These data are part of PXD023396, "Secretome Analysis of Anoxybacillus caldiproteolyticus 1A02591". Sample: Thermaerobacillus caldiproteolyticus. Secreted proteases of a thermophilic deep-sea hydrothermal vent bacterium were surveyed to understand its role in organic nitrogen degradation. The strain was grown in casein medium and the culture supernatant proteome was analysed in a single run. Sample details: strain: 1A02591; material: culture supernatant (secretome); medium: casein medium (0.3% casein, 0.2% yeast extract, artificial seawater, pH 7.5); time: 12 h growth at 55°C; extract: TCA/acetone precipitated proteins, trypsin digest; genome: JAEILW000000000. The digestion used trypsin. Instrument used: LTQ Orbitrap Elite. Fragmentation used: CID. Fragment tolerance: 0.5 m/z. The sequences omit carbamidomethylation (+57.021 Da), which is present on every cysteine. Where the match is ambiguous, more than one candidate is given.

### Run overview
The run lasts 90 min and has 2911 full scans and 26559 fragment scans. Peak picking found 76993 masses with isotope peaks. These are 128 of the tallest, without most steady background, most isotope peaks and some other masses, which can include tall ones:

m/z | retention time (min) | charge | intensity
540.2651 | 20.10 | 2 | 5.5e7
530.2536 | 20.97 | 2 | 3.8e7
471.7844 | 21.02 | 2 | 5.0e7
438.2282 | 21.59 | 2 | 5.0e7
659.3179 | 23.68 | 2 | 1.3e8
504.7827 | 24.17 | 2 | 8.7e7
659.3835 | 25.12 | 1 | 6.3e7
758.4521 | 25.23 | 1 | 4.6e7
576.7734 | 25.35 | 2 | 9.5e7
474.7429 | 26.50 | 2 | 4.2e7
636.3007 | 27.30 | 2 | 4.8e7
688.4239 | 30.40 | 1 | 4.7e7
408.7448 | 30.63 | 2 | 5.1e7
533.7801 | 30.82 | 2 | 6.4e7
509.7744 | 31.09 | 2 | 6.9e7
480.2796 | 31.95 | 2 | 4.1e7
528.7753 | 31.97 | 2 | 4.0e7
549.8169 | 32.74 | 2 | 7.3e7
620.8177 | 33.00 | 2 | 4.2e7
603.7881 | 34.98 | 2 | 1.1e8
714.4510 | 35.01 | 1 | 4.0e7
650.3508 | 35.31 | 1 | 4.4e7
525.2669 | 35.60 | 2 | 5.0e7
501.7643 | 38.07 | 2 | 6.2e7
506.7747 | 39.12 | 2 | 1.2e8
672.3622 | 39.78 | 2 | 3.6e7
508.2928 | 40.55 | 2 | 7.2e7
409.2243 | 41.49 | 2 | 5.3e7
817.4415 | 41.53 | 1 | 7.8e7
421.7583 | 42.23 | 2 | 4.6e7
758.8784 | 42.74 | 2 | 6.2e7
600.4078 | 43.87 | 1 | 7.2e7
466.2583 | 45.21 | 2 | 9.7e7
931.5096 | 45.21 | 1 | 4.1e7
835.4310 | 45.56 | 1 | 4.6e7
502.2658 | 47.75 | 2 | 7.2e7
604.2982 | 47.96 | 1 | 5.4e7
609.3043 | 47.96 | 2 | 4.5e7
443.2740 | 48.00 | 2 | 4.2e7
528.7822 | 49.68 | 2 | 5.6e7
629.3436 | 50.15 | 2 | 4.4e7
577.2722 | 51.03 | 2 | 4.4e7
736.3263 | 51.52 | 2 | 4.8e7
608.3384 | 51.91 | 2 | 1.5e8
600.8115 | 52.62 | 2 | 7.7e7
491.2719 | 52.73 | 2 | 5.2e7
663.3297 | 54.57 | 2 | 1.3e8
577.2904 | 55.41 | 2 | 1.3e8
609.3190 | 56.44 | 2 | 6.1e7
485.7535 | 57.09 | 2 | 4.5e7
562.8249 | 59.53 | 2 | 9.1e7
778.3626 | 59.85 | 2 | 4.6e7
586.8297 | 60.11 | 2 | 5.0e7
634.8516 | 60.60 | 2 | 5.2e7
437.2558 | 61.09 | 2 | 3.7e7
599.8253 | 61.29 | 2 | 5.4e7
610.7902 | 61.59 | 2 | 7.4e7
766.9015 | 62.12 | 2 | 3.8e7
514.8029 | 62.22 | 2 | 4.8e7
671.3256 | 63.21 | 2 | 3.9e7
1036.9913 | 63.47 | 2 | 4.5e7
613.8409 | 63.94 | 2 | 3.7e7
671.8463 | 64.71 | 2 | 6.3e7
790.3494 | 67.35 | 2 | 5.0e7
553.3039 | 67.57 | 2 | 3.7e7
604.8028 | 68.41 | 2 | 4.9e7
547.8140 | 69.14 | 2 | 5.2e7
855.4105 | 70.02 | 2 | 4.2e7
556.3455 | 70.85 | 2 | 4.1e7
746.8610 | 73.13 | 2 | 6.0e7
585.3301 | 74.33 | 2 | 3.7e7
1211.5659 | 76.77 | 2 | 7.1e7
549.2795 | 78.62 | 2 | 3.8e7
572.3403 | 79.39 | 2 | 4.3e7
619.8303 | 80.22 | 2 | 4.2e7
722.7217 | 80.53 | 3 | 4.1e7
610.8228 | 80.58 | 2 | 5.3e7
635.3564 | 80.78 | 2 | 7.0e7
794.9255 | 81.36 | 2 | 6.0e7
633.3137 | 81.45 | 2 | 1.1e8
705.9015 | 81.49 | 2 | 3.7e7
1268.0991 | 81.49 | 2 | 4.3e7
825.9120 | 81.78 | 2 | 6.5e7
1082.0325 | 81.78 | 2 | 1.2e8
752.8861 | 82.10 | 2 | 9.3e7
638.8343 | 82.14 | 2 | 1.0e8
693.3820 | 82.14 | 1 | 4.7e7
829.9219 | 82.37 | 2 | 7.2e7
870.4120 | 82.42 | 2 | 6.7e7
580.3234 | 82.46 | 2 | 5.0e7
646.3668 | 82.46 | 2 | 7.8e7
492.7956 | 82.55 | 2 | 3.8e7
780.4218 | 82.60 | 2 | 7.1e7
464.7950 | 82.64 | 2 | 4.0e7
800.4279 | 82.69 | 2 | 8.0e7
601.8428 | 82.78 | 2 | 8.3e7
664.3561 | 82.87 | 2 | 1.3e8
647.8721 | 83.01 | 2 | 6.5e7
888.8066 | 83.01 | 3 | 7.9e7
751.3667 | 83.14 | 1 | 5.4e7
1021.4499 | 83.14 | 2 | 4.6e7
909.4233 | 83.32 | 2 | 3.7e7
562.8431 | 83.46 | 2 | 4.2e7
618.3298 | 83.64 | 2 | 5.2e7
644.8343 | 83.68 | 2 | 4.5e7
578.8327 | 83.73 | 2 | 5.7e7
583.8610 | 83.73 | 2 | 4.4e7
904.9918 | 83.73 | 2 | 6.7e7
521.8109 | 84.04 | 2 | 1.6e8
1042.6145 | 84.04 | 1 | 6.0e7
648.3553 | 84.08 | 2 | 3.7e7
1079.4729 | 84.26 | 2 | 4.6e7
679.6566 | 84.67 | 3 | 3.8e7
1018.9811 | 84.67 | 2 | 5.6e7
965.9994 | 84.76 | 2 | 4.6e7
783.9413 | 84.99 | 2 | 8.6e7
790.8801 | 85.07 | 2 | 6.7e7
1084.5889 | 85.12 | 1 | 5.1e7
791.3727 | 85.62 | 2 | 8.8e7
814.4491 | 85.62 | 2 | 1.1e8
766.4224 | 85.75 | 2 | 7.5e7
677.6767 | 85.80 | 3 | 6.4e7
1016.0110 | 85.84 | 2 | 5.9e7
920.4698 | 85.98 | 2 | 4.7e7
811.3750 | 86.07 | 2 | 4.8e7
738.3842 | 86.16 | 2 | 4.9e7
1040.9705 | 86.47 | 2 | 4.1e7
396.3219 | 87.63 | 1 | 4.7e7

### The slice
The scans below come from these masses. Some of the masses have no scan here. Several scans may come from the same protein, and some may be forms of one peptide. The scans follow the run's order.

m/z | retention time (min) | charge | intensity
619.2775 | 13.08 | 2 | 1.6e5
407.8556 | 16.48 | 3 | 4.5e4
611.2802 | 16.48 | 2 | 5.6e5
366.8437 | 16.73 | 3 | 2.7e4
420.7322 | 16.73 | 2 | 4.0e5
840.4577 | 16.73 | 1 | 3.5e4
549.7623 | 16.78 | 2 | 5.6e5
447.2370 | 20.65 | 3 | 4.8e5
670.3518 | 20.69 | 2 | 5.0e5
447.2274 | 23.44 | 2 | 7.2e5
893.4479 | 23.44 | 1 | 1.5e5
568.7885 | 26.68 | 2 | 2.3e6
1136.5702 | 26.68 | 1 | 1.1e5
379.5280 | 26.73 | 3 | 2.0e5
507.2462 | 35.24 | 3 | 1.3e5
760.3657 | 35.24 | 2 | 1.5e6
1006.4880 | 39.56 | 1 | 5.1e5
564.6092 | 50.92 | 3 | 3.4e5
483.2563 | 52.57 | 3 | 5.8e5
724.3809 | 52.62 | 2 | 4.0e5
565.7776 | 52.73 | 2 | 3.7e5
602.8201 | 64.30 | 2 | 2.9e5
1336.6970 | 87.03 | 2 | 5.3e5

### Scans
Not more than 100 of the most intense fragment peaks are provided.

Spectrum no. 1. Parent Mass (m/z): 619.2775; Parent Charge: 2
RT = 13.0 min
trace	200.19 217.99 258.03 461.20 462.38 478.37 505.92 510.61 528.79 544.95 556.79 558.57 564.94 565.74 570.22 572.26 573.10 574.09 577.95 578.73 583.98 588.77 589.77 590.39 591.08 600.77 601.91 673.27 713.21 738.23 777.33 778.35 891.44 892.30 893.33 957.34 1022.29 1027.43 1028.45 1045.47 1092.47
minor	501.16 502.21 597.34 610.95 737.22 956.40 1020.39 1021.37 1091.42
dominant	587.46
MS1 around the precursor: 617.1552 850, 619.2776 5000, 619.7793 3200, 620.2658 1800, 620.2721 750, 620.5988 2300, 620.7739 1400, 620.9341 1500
Peak identities: 217.99 y2+ | 461.20 y4+ | 737.22 y6+ | 501.16 b4+ | 777.33 b6+ | 1020.39 b8+ | 1091.42 b9+ | 610.95 prec-NH3++ | 502.21 b4+ iso1 | 738.23 y6+ iso1 | 778.35 b6+ iso1 | 1021.37 b8+ iso1 | 1092.47 b9+ iso1
Likeliest peptide: TRQDM(+15.99)ENEAK - 99%
Protein: Flotillin (HNR31_003644, A0A7V9ZA20, Thermaerobacillus caldiproteolyticus)

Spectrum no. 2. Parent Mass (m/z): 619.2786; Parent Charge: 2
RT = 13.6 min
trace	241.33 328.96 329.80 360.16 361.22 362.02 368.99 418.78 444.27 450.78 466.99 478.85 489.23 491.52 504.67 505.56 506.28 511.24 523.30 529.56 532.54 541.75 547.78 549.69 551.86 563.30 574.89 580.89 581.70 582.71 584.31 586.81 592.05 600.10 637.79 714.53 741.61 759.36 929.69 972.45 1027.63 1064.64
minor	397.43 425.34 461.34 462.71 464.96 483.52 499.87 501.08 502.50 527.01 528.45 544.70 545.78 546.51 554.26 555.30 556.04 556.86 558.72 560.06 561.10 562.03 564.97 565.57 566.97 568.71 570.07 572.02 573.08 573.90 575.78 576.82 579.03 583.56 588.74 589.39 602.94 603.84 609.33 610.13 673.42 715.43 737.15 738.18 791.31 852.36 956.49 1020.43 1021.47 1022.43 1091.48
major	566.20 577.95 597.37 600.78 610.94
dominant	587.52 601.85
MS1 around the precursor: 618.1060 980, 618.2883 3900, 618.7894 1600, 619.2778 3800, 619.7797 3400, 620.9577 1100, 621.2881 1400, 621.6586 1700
Same precursor as scan 1. Shared peaks include that scan's b4+, b8+, b9+ and y4+.
Peak identities: 461.34 y4+ | 852.36 y7+ | 568.71 y9++ | 501.08 b4+ | 1020.43 b8+ | 1091.48 b9+ | 546.51 b9++ | 444.27 y4-NH3+ | 759.36 b6-H2O+ | 1021.47 b8+ iso1
Likeliest peptide: TRQDM(+15.99)ENEAK - 95%
Protein: Flotillin (HNR31_003644, A0A7V9ZA20, Thermaerobacillus caldiproteolyticus)

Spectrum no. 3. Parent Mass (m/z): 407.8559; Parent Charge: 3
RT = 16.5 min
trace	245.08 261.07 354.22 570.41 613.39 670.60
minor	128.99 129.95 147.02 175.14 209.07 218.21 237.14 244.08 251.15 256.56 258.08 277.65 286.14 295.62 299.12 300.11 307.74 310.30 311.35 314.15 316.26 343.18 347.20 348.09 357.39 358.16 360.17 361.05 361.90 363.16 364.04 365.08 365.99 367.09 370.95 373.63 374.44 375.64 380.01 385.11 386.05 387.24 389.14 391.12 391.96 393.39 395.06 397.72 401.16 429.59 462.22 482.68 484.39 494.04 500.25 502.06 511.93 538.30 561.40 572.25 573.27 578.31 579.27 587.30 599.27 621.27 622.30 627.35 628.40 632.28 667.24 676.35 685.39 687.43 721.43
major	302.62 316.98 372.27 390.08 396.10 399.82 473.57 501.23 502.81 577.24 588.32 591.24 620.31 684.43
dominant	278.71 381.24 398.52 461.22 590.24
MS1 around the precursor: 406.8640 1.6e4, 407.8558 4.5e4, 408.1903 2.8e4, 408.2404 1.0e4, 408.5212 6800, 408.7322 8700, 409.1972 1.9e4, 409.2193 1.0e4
Against scan 1, the neutral mass is about 15.99 Da lighter. Recurring here: that scan's b4+, y2+ and y4+. Shifted by that mass: scan 1's y6+ to 721.43.
Peak identities: 147.02 y1+ | 218.21 y2+ | 347.20 y3+ | 461.22 y4+ | 590.24 y5+ | 295.62 y5++ | 721.43 y6+ | 361.05 y6++ | 482.68 y8++ | 258.08 b2+ | 386.05 b3+ | 501.23 b4+ | 251.15 b4++ | 632.28 b5+ | 316.98 b5++ | 381.24 b6++ | 502.81 b8++ | 538.30 b9++ | 358.16 a3+ | 387.24 b3+ iso1 | 462.22 y4+ iso1 | 502.06 b4+ iso1 | 591.24 y5+ iso1
Likeliest peptide: TRQDMENEAK - 99%
Protein: Flotillin (HNR31_003644, A0A7V9ZA20, Thermaerobacillus caldiproteolyticus)

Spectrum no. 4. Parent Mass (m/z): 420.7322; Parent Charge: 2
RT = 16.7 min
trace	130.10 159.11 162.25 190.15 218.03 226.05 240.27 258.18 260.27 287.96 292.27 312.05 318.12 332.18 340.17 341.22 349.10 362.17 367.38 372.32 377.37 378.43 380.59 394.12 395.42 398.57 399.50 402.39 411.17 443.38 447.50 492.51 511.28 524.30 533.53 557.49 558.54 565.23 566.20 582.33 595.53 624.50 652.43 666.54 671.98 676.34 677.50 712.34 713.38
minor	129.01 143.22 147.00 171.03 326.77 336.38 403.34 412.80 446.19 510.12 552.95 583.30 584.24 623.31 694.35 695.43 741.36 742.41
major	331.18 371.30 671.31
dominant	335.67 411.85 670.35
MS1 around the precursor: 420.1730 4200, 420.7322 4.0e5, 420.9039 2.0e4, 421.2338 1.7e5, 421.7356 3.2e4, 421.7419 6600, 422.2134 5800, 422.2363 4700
Peak identities: 147.00 y1+ | 218.03 y2+ | 331.18 y3+ | 446.19 y4+ | 583.30 y5+ | 292.27 y5++ | 670.35 y6+ | 335.67 y6++ | 741.36 y7+ | 371.30 y7++ | 171.03 b2+ | 258.18 b3+ | 510.12 b5+ | 623.31 b6+ | 694.35 b7+ | 129.01 y1-H2O+ | 326.77 y6-H2O++ | 143.22 a2+ | 411.85 prec-H2O++ | 511.28 b5+ iso1 | 584.24 y5+ iso1 | 624.50 b6+ iso1 | 671.31 y6+ iso1 | 695.43 b7+ iso1 | 742.41 y7+ iso1
Likeliest peptide: VASHDLAK - 99%
Protein: Flotillin (HNR31_003644, A0A7V9ZA20, Thermaerobacillus caldiproteolyticus)

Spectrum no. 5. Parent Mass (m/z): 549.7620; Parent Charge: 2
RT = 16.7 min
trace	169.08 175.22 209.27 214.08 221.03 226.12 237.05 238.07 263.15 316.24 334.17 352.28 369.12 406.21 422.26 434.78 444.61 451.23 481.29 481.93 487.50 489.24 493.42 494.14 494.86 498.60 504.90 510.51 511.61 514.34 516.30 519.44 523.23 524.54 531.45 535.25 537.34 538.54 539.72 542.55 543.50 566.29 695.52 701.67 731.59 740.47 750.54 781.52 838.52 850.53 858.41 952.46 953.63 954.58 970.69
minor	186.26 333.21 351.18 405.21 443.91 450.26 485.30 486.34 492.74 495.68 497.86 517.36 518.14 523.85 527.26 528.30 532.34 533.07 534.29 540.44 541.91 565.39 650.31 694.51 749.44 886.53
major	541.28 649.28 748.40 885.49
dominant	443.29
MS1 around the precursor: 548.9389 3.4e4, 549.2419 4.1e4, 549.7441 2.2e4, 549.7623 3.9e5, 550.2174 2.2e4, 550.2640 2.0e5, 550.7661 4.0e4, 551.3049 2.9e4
Peak identities: 405.21 y4+ | 534.29 y5+ | 649.28 y6+ | 748.40 y7+ | 885.49 y8+ | 443.29 y8++ | 492.74 y9++ | 214.08 b2+ | 351.18 b3+ | 450.26 b4+ | 565.39 b5+ | 952.46 b9+ | 333.21 b3-H2O+ | 186.26 a2+ | 352.28 b3+ iso1 | 406.21 y4+ iso1 | 451.23 b4+ iso1 | 535.25 y5+ iso1 | 566.29 b5+ iso1 | 650.31 y6+ iso1 | 749.44 y7+ iso1 | 886.53 y8+ iso1
Likeliest peptide: NVHVDESGNK - 99%
Protein: Flotillin (HNR31_003644, A0A7V9ZA20, Thermaerobacillus caldiproteolyticus)

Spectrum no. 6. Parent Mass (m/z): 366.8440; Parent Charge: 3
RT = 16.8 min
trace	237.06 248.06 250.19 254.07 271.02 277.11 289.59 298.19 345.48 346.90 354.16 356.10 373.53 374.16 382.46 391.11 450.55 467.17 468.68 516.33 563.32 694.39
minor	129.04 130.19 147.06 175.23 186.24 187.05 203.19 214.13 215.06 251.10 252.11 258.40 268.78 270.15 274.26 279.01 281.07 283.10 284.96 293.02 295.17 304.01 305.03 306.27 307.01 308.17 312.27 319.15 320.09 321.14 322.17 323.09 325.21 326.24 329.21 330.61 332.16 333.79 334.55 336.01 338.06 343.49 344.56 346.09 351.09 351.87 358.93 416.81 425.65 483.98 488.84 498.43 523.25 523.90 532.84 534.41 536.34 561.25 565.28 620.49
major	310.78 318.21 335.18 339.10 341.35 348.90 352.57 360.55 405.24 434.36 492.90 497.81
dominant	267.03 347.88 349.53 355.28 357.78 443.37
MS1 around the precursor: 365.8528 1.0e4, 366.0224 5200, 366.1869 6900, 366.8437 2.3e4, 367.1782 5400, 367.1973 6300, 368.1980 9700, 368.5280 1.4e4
The same neutral mass as scan 5, at another charge and at about the same time. Recurring here: that scan's b2+, b3+, b5+, y4+, y5+, y8++ and y9++.
Peak identities: 147.06 y1+ | 318.21 y3+ | 405.24 y4+ | 534.41 y5+ | 443.37 y8++ | 492.90 y9++ | 214.13 b2+ | 351.09 b3+ | 565.28 b5+ | 694.39 b6+ | 347.88 b6++ | 129.04 y1-H2O+ | 186.24 a2+
Likeliest peptide: NVHVDESGNK - 99%
Protein: Flotillin (HNR31_003644, A0A7V9ZA20, Thermaerobacillus caldiproteolyticus)

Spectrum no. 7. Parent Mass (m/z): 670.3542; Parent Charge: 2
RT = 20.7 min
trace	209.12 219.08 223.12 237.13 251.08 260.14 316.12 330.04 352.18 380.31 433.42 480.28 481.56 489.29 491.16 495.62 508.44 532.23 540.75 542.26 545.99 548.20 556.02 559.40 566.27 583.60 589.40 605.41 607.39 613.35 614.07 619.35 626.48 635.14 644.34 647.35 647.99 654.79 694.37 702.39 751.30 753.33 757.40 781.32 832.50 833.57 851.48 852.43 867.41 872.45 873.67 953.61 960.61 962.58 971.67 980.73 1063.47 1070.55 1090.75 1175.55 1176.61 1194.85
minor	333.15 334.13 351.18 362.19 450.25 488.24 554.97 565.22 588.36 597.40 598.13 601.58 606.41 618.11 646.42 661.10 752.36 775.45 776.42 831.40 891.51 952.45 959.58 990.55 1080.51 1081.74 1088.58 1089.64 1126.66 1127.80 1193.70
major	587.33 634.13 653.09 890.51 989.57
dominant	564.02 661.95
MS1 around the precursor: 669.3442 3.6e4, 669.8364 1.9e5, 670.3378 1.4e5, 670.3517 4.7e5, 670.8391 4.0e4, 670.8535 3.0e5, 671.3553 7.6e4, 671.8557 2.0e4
Against scan 6, this peptide measures about 241.18 Da heavier. Recurring here: scan 6's b3+ and b6+. Moved by the same mass, divided by the ion's charge: that scan's y3+ to 559.40 (y5+ here), y4+ to 646.42 (y6+ here), y5+ to 775.45 (y7+ here), y8++ to 564.02 (y10++ here).
Peak identities: 260.14 y2+ | 559.40 y5+ | 646.42 y6+ | 775.45 y7+ | 890.51 y8+ | 989.57 y9+ | 1126.66 y10+ | 564.02 y10++ | 351.18 b3+ | 450.25 b4+ | 694.37 b6+ | 781.32 b7+ | 952.45 b9+ | 1080.51 b10+ | 1193.70 b11+ | 757.40 y7-H2O+ | 872.45 y8-H2O+ | 333.15 b3-H2O+ | 548.20 b5-NH3+ | 1063.47 b10-NH3+ | 1175.55 b11-H2O+ | 1176.61 b11-NH3+ | 352.18 b3+ iso1 | 647.35 y6+ iso1 | 776.42 y7+ iso1 | 891.51 y8+ iso1 | 953.61 b9+ iso1 | 990.55 y9+ iso1 | 1127.80 y10+ iso1 | 1194.85 b11+ iso1
Likeliest peptide: NVHVDESGNKIK - 99%
Protein: Flotillin (HNR31_003644, A0A7V9ZA20, Thermaerobacillus caldiproteolyticus)

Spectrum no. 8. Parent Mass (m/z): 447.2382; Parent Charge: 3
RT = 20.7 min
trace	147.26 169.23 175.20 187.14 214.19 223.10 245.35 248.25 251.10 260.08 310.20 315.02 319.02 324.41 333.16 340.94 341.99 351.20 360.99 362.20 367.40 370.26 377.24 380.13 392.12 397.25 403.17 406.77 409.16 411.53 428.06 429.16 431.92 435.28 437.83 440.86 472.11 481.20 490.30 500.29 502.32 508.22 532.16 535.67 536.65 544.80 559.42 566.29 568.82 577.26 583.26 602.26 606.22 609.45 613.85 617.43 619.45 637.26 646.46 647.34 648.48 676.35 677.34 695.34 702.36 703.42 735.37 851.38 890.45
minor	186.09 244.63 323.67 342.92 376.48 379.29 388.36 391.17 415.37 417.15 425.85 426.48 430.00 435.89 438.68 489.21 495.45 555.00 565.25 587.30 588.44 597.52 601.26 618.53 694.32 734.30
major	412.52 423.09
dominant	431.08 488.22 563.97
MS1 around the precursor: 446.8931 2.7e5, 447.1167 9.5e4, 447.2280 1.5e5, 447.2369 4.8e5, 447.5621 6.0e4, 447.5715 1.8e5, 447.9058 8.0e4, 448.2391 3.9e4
Same neutral mass as scan 7, in a different charge state and at about the same time. Recurring here: that scan's b3+, b6+, y5+, y6+ and y10++.
Peak identities: 502.32 y4+ | 559.42 y5+ | 646.46 y6+ | 323.67 y6++ | 495.45 y9++ | 563.97 y10++ | 376.48 y10+++ | 214.19 b2+ | 351.20 b3+ | 565.25 b5+ | 694.32 b6+ | 379.29 y7-H2O++ | 186.09 a2+ | 388.36 y3+ or y7++ | 566.29 b5+ iso1 | 695.34 b6+ iso1
Likeliest peptide: NVHVDESGNKIK - 99%
Protein: Flotillin (HNR31_003644, A0A7V9ZA20, Thermaerobacillus caldiproteolyticus)

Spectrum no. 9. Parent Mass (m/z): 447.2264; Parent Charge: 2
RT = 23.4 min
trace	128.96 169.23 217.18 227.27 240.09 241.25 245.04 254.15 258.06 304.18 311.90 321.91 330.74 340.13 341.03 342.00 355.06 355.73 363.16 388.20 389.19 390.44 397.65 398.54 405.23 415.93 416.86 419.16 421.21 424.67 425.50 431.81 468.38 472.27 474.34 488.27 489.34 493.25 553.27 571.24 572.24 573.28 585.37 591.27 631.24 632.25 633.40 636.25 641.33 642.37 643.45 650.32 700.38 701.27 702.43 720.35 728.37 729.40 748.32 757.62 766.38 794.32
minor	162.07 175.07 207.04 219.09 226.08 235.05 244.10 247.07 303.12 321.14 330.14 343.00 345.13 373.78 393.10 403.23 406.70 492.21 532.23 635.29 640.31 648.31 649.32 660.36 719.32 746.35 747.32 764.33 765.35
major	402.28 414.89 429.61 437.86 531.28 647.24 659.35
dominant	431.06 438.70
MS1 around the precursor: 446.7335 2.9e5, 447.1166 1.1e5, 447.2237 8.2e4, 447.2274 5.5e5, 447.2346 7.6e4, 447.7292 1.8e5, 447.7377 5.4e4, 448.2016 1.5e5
Peak identities: 175.07 y1+ | 303.12 y2+ | 402.28 y3+ | 531.28 y4+ | 659.35 y5+ | 330.14 y5++ | 746.35 y6+ | 235.05 b2+ | 363.16 b3+ | 492.21 b4+ | 591.27 b5+ | 719.32 b6+ | 321.14 y5-H2O++ | 728.37 y6-H2O+ | 217.18 b2-H2O+ | 345.13 b3-H2O+ | 207.04 a2+ | 403.23 y3+ iso1 | 493.25 b4+ iso1 | 532.23 y4+ iso1 | 660.36 y5+ iso1 | 720.35 b6+ iso1 | 747.32 y6+ iso1
Likeliest peptide: FSQEVQR - 99%
Protein: Flotillin (HNR31_003644, A0A7V9ZA20, Thermaerobacillus caldiproteolyticus)

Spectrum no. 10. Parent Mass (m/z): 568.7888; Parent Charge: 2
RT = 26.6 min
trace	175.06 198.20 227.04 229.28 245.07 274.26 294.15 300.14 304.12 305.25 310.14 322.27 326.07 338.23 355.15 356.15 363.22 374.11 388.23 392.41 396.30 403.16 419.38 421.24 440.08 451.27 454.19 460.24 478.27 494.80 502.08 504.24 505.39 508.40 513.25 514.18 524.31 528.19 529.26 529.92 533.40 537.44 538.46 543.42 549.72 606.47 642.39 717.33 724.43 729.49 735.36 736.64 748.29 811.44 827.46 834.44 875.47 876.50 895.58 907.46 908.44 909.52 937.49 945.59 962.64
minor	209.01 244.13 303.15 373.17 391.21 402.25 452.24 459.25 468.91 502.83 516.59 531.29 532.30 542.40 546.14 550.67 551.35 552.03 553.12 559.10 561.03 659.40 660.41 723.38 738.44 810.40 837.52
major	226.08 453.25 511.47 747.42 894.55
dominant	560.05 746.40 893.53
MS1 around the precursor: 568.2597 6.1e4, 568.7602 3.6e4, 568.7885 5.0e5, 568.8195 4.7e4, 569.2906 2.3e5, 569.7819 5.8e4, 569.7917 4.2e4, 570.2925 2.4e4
Relative to scan 9, the neutral mass is about 243.12 Da heavier. Shared peaks include that scan's y1+, y2+, y3+, y4+, y5+ and y6+. Moved by the same mass: scan 9's b2+ to 478.27 (b4+ here), b4+ to 735.36 (b6+ here), b5+ to 834.44 (b7+ here).
Peak identities: 175.06 y1+ | 303.15 y2+ | 402.25 y3+ | 531.29 y4+ | 659.40 y5+ | 746.40 y6+ | 893.53 y7+ | 511.47 y8++ | 244.13 b2+ | 391.21 b3+ | 478.27 b4+ | 735.36 b6+ | 834.44 b7+ | 875.47 y7-H2O+ | 226.08 b2-H2O+ | 373.17 b3-H2O+ | 717.33 b6-H2O+ | 363.22 a3+ | 560.05 prec-H2O++ | 403.16 y3+ iso1 | 532.30 y4+ iso1 | 660.41 y5+ iso1 | 747.42 y6+ iso1 | 894.55 y7+ iso1
Likeliest peptide: DKFSQEVQR - 99%
Protein: Flotillin (HNR31_003644, A0A7V9ZA20, Thermaerobacillus caldiproteolyticus)

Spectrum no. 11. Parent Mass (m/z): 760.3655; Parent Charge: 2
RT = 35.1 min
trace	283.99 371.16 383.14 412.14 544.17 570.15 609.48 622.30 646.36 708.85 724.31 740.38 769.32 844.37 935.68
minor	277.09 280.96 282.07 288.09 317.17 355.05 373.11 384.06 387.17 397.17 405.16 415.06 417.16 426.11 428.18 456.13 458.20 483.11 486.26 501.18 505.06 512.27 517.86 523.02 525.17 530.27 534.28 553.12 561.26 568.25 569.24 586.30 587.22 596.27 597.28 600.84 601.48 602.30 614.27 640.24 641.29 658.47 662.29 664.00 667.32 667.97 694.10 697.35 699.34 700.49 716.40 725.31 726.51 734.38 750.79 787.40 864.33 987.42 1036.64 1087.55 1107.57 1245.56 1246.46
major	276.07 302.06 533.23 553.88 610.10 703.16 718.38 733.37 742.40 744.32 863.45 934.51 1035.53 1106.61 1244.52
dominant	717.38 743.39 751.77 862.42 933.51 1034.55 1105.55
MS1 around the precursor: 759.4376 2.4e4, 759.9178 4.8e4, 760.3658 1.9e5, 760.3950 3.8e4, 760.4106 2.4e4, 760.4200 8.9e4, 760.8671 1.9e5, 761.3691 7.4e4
Peak identities: 276.07 y2+ | 405.16 y3+ | 533.23 y4+ | 662.29 y5+ | 733.37 y6+ | 862.42 y7+ | 933.51 y8+ | 1034.55 y9+ | 517.86 y9++ | 1105.55 y10+ | 610.10 y11++ | 667.32 y12++ | 703.16 y13++ | 302.06 b3+ | 415.06 b4+ | 486.26 b5+ | 587.22 b6+ | 787.40 b8+ | 987.42 b10+ | 1244.52 b12+ | 716.40 y6-NH3+ | 844.37 y7-H2O+ | 283.99 b3-H2O+ | 397.17 b4-H2O+ | 569.24 b6-H2O+ | 640.24 b7-H2O+ | 769.32 b8-H2O+ | 458.20 a5+ | 387.17 a4+ or y3-H2O+ | 658.47 y12-H2O++ or b7+ | 1087.55 y10-H2O+ or a11+ | 751.77 prec-H2O++ | 534.28 y4+ iso1 | 570.15 b6-H2O+ iso1 | 641.29 b7-H2O+ iso1 | 734.38 y6+ iso1 | 863.45 y7+ iso1 | 934.51 y8+ iso1 | 1035.53 y9+ iso1 | 1106.61 y10+ iso1 | 1245.56 b12+ iso1
Likeliest peptide: DADIATAEAEKETR - 99%
Protein: Flotillin (HNR31_003644, A0A7V9ZA20, Thermaerobacillus caldiproteolyticus)

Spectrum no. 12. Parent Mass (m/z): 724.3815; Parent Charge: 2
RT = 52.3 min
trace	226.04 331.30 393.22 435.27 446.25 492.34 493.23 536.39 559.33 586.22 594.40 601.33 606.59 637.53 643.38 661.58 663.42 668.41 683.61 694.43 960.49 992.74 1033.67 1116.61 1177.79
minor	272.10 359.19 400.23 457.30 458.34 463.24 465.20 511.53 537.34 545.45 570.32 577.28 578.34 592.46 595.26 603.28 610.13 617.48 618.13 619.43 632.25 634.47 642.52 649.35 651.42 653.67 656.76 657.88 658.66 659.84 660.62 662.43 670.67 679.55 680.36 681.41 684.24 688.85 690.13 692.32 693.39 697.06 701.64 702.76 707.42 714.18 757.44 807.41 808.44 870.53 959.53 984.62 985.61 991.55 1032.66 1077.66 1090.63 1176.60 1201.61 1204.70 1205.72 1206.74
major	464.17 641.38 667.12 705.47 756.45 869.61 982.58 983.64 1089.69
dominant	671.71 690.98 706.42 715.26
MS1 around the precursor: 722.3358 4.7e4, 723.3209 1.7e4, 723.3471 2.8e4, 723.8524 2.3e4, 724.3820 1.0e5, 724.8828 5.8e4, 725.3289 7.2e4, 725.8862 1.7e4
Peak identities: 272.10 y2+ | 400.23 y3+ | 457.30 y4+ | 570.32 y5+ | 641.38 y6+ | 756.45 y7+ | 869.61 y8+ | 435.27 y8++ | 1032.66 y9+ | 1089.69 y10+ | 545.45 y10++ | 1204.70 y11+ | 667.12 y12++ | 359.19 b3+ | 692.32 b6+ | 807.41 b7+ | 991.55 b9+ | 1176.60 b11+ | 226.04 b2-H2O+ | 715.26 prec-H2O++ | 458.34 y4+ iso1 | 642.52 y6+ iso1 | 757.44 y7+ iso1 | 808.44 b7+ iso1 | 870.53 y8+ iso1 | 992.74 b9+ iso1 | 1033.67 y9+ iso1 | 1090.63 y10+ iso1 | 1177.79 b11+ iso1 | 1205.72 y11+ iso1
Likeliest peptide: DKN(+0.98)GYLDALGKPR - 98%
Protein: Flotillin (HNR31_003644, A0A7V9ZA20, Thermaerobacillus caldiproteolyticus)

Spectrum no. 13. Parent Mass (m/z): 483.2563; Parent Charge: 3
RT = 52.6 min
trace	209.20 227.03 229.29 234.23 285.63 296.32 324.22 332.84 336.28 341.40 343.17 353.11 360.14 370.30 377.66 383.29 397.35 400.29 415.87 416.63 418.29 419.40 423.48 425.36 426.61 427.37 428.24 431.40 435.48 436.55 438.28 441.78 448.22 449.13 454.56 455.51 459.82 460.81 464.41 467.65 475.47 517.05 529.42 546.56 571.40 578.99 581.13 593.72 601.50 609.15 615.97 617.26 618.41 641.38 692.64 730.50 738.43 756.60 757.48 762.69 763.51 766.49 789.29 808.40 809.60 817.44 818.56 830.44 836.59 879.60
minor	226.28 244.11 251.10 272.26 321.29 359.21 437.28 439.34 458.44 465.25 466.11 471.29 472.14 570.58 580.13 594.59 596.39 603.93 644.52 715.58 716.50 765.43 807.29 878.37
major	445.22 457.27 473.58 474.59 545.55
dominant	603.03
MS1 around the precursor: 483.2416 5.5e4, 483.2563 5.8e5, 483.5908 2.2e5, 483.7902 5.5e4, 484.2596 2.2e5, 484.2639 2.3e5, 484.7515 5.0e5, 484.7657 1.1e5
The same neutral mass as scan 12, in a different charge state and at about the same time. Shared peaks include that scan's b3+, b7+, y2+, y3+, y4+, y6+ and y10++.
Peak identities: 272.26 y2+ | 400.29 y3+ | 457.27 y4+ | 641.38 y6+ | 321.29 y6++ | 545.55 y10++ | 603.03 y11++ | 445.22 y12+++ | 244.11 b2+ | 359.21 b3+ | 807.29 b7+ | 878.37 b8+ | 226.28 b2-H2O+ | 360.14 b3+ iso1 | 458.44 y4+ iso1 | 808.40 b7+ iso1
Likeliest peptide: DKN(+0.98)GYLDALGKPR - 98%
Protein: Flotillin (HNR31_003644, A0A7V9ZA20, Thermaerobacillus caldiproteolyticus)

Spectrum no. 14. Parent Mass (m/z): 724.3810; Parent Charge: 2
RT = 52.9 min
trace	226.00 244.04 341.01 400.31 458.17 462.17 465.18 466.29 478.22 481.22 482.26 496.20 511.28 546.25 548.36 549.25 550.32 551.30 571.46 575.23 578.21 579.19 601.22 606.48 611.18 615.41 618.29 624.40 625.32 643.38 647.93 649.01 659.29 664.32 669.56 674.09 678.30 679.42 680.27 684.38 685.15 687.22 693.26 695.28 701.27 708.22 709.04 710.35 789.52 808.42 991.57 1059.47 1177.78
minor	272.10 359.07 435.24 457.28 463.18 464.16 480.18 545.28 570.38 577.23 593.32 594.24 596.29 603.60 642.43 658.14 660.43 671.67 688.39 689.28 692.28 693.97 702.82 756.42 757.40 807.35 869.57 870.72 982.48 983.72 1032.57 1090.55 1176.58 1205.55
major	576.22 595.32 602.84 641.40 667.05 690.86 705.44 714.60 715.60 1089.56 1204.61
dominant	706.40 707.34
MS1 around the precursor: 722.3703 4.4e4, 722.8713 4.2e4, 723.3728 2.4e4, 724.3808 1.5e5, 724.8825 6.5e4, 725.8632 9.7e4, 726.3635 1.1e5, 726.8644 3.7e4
The same neutral mass as scan 13, at another charge and at about the same time. Recurring here: scan 13's b3+, b7+, y2+, y3+, y4+, y6+, y10++ and y11++.
Peak identities: 272.10 y2+ | 400.31 y3+ | 457.28 y4+ | 570.38 y5+ | 641.40 y6+ | 756.42 y7+ | 869.57 y8+ | 1032.57 y9+ | 1089.56 y10+ | 545.28 y10++ | 1204.61 y11+ | 602.84 y11++ | 667.05 y12++ | 244.04 b2+ | 359.07 b3+ | 692.28 b6+ | 807.35 b7+ | 991.57 b9+ | 1176.58 b11+ | 624.40 y6-NH3+ | 664.32 a6+ | 715.60 prec-H2O++ | 458.17 y4+ iso1 | 571.46 y5+ iso1 | 642.43 y6+ iso1 | 693.26 b6+ iso1 | 757.40 y7+ iso1 | 808.42 b7+ iso1 | 870.72 y8+ iso1 | 1090.55 y10+ iso1 | 1205.55 y11+ iso1
Likeliest peptide: DKN(+0.98)GYLDALGKPR - 99%
Protein: Flotillin (HNR31_003644, A0A7V9ZA20, Thermaerobacillus caldiproteolyticus)

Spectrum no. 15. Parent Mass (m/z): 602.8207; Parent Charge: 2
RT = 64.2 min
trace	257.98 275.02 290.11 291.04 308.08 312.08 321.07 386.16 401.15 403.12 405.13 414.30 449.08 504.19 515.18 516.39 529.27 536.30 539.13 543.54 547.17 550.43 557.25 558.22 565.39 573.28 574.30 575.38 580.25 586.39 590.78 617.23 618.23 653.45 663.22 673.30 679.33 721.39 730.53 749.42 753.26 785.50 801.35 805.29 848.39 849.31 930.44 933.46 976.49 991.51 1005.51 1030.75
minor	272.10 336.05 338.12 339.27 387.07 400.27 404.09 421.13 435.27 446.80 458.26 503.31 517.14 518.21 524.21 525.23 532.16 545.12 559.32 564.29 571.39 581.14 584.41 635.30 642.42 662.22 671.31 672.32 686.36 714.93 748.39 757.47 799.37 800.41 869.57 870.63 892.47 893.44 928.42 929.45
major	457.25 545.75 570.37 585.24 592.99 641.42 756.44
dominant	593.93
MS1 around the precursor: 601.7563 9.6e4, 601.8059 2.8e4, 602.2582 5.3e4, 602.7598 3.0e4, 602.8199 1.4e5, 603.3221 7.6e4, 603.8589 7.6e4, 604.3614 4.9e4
Compared with scan 13, this peptide measures about 243.12 Da lighter. The peaks in common include scan 13's y2+, y3+, y4+, y6+ and y10++. Shifted by that mass: scan 13's b7+ to 564.29 (b5+ here), b8+ to 635.30 (b6+ here).
Peak identities: 272.10 y2+ | 400.27 y3+ | 457.25 y4+ | 570.37 y5+ | 641.42 y6+ | 756.44 y7+ | 869.57 y8+ | 435.27 y8++ | 545.75 y10++ | 336.05 b3+ | 564.29 b5+ | 635.30 b6+ | 748.39 b7+ | 805.29 b8+ | 933.46 b9+ | 547.17 b5-NH3+ | 617.23 b6-H2O+ | 308.08 a3+ | 593.93 prec-H2O++ | 401.15 y3+ iso1 | 458.26 y4+ iso1 | 565.39 b5+ iso1 | 571.39 y5+ iso1 | 642.42 y6+ iso1 | 749.42 b7+ iso1 | 757.47 y7+ iso1 | 870.63 y8+ iso1
Likeliest peptide: N(+0.98)GYLDALGKPR - 90%
Protein: Flotillin (HNR31_003644, A0A7V9ZA20, Thermaerobacillus caldiproteolyticus)

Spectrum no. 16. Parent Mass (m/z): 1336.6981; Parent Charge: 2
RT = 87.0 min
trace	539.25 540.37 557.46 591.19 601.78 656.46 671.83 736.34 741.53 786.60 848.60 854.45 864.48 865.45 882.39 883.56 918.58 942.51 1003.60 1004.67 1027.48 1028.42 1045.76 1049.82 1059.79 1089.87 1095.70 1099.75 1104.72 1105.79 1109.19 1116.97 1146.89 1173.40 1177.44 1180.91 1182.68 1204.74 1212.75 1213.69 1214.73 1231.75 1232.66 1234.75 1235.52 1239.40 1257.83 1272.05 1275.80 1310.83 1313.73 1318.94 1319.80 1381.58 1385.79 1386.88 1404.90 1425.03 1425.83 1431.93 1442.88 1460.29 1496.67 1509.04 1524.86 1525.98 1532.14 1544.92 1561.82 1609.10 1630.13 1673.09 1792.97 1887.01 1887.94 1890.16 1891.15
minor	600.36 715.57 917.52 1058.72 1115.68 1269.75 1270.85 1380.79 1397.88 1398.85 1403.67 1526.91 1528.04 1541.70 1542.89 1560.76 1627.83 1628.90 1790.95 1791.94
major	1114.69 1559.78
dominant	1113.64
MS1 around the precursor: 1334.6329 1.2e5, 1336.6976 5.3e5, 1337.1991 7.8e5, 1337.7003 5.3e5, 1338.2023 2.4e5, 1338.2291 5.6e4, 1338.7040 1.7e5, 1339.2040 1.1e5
Peak identities: 600.36 y6+ | 715.57 y7+ | 786.60 y8+ | 917.52 y9+ | 1113.64 y11+ | 1212.75 y12+ | 1269.75 y13+ | 1397.88 y14+ | 1526.91 y15+ | 1627.83 y16+ | 1790.95 y17+ | 1890.16 y18+ | 1058.72 y20++ | 1109.19 y21++ | 882.39 b8+ | 1403.67 b12+ | 1559.78 b14+ | 1887.01 b17+ | 1095.70 y11-H2O+ | 1380.79 y14-NH3+ | 539.25 b5-H2O+ | 864.48 b8-H2O+ | 1027.48 b9-H2O+ | 1385.79 b12-H2O+ | 1541.70 b14-H2O+ | 1542.89 b14-NH3+ | 854.45 a8+ | 918.58 y9+ iso1 | 1114.69 y11+ iso1 | 1270.85 y13+ iso1 | 1386.88 b12-H2O+ iso1 | 1398.85 y14+ iso1 | 1560.76 b14+ iso1 | 1628.90 y16+ iso1 | 1791.94 y17+ iso1 | 1887.94 b17+ iso1 | 1891.15 y18+ iso1
Likeliest peptide: LDVQTPEVYTEQGVPVMADGVAIIK - 99%
Protein: Flotillin (HNR31_003644, A0A7V9ZA20, Thermaerobacillus caldiproteolyticus)

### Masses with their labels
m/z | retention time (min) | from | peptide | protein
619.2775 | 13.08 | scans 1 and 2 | TRQDM(+15.99)ENEAK | Flotillin (A0A7V9ZA20)
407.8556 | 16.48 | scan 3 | TRQDMENEAK | Flotillin (A0A7V9ZA20)
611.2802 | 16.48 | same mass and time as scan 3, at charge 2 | TRQDMENEAK | Flotillin (A0A7V9ZA20)
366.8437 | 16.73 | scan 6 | NVHVDESGNK | Flotillin (A0A7V9ZA20)
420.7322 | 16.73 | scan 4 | VASHDLAK | Flotillin (A0A7V9ZA20)
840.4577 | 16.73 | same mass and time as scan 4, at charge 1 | VASHDLAK | Flotillin (A0A7V9ZA20)
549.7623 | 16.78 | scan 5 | NVHVDESGNK | Flotillin (A0A7V9ZA20)
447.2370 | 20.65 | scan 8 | NVHVDESGNKIK | Flotillin (A0A7V9ZA20)
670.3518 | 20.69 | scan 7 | NVHVDESGNKIK | Flotillin (A0A7V9ZA20)
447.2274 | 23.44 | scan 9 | FSQEVQR | Flotillin (A0A7V9ZA20)
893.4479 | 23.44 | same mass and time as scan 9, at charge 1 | FSQEVQR | Flotillin (A0A7V9ZA20)
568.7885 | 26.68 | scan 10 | DKFSQEVQR | Flotillin (A0A7V9ZA20)
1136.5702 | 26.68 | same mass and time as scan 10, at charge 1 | DKFSQEVQR | Flotillin (A0A7V9ZA20)
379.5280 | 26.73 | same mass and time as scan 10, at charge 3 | DKFSQEVQR | Flotillin (A0A7V9ZA20)
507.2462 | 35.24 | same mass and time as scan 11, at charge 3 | DADIATAEAEKETR | Flotillin (A0A7V9ZA20)
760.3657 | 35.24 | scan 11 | DADIATAEAEKETR | Flotillin (A0A7V9ZA20)
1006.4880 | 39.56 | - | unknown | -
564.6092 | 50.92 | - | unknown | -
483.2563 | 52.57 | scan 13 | DKN(+0.98)GYLDALGKPR | Flotillin (A0A7V9ZA20)
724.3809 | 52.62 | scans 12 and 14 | DKN(+0.98)GYLDALGKPR | Flotillin (A0A7V9ZA20)
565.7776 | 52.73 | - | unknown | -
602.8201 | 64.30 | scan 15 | N(+0.98)GYLDALGKPR | Flotillin (A0A7V9ZA20)
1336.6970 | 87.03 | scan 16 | LDVQTPEVYTEQGVPVMADGVAIIK | Flotillin (A0A7V9ZA20)

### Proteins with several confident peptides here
- Scans 1, 2, 3, 4, 5, 6, 7, 8, 9, 10, 11, 12, 13, 14, 15 and 16: 10 peptides of Flotillin (HNR31_003644, A0A7V9ZA20, Thermaerobacillus caldiproteolyticus). These scans cover residues 46-57, 83-107, 126-135, 159-175, 190-202 and 209-222 of its 506 residues.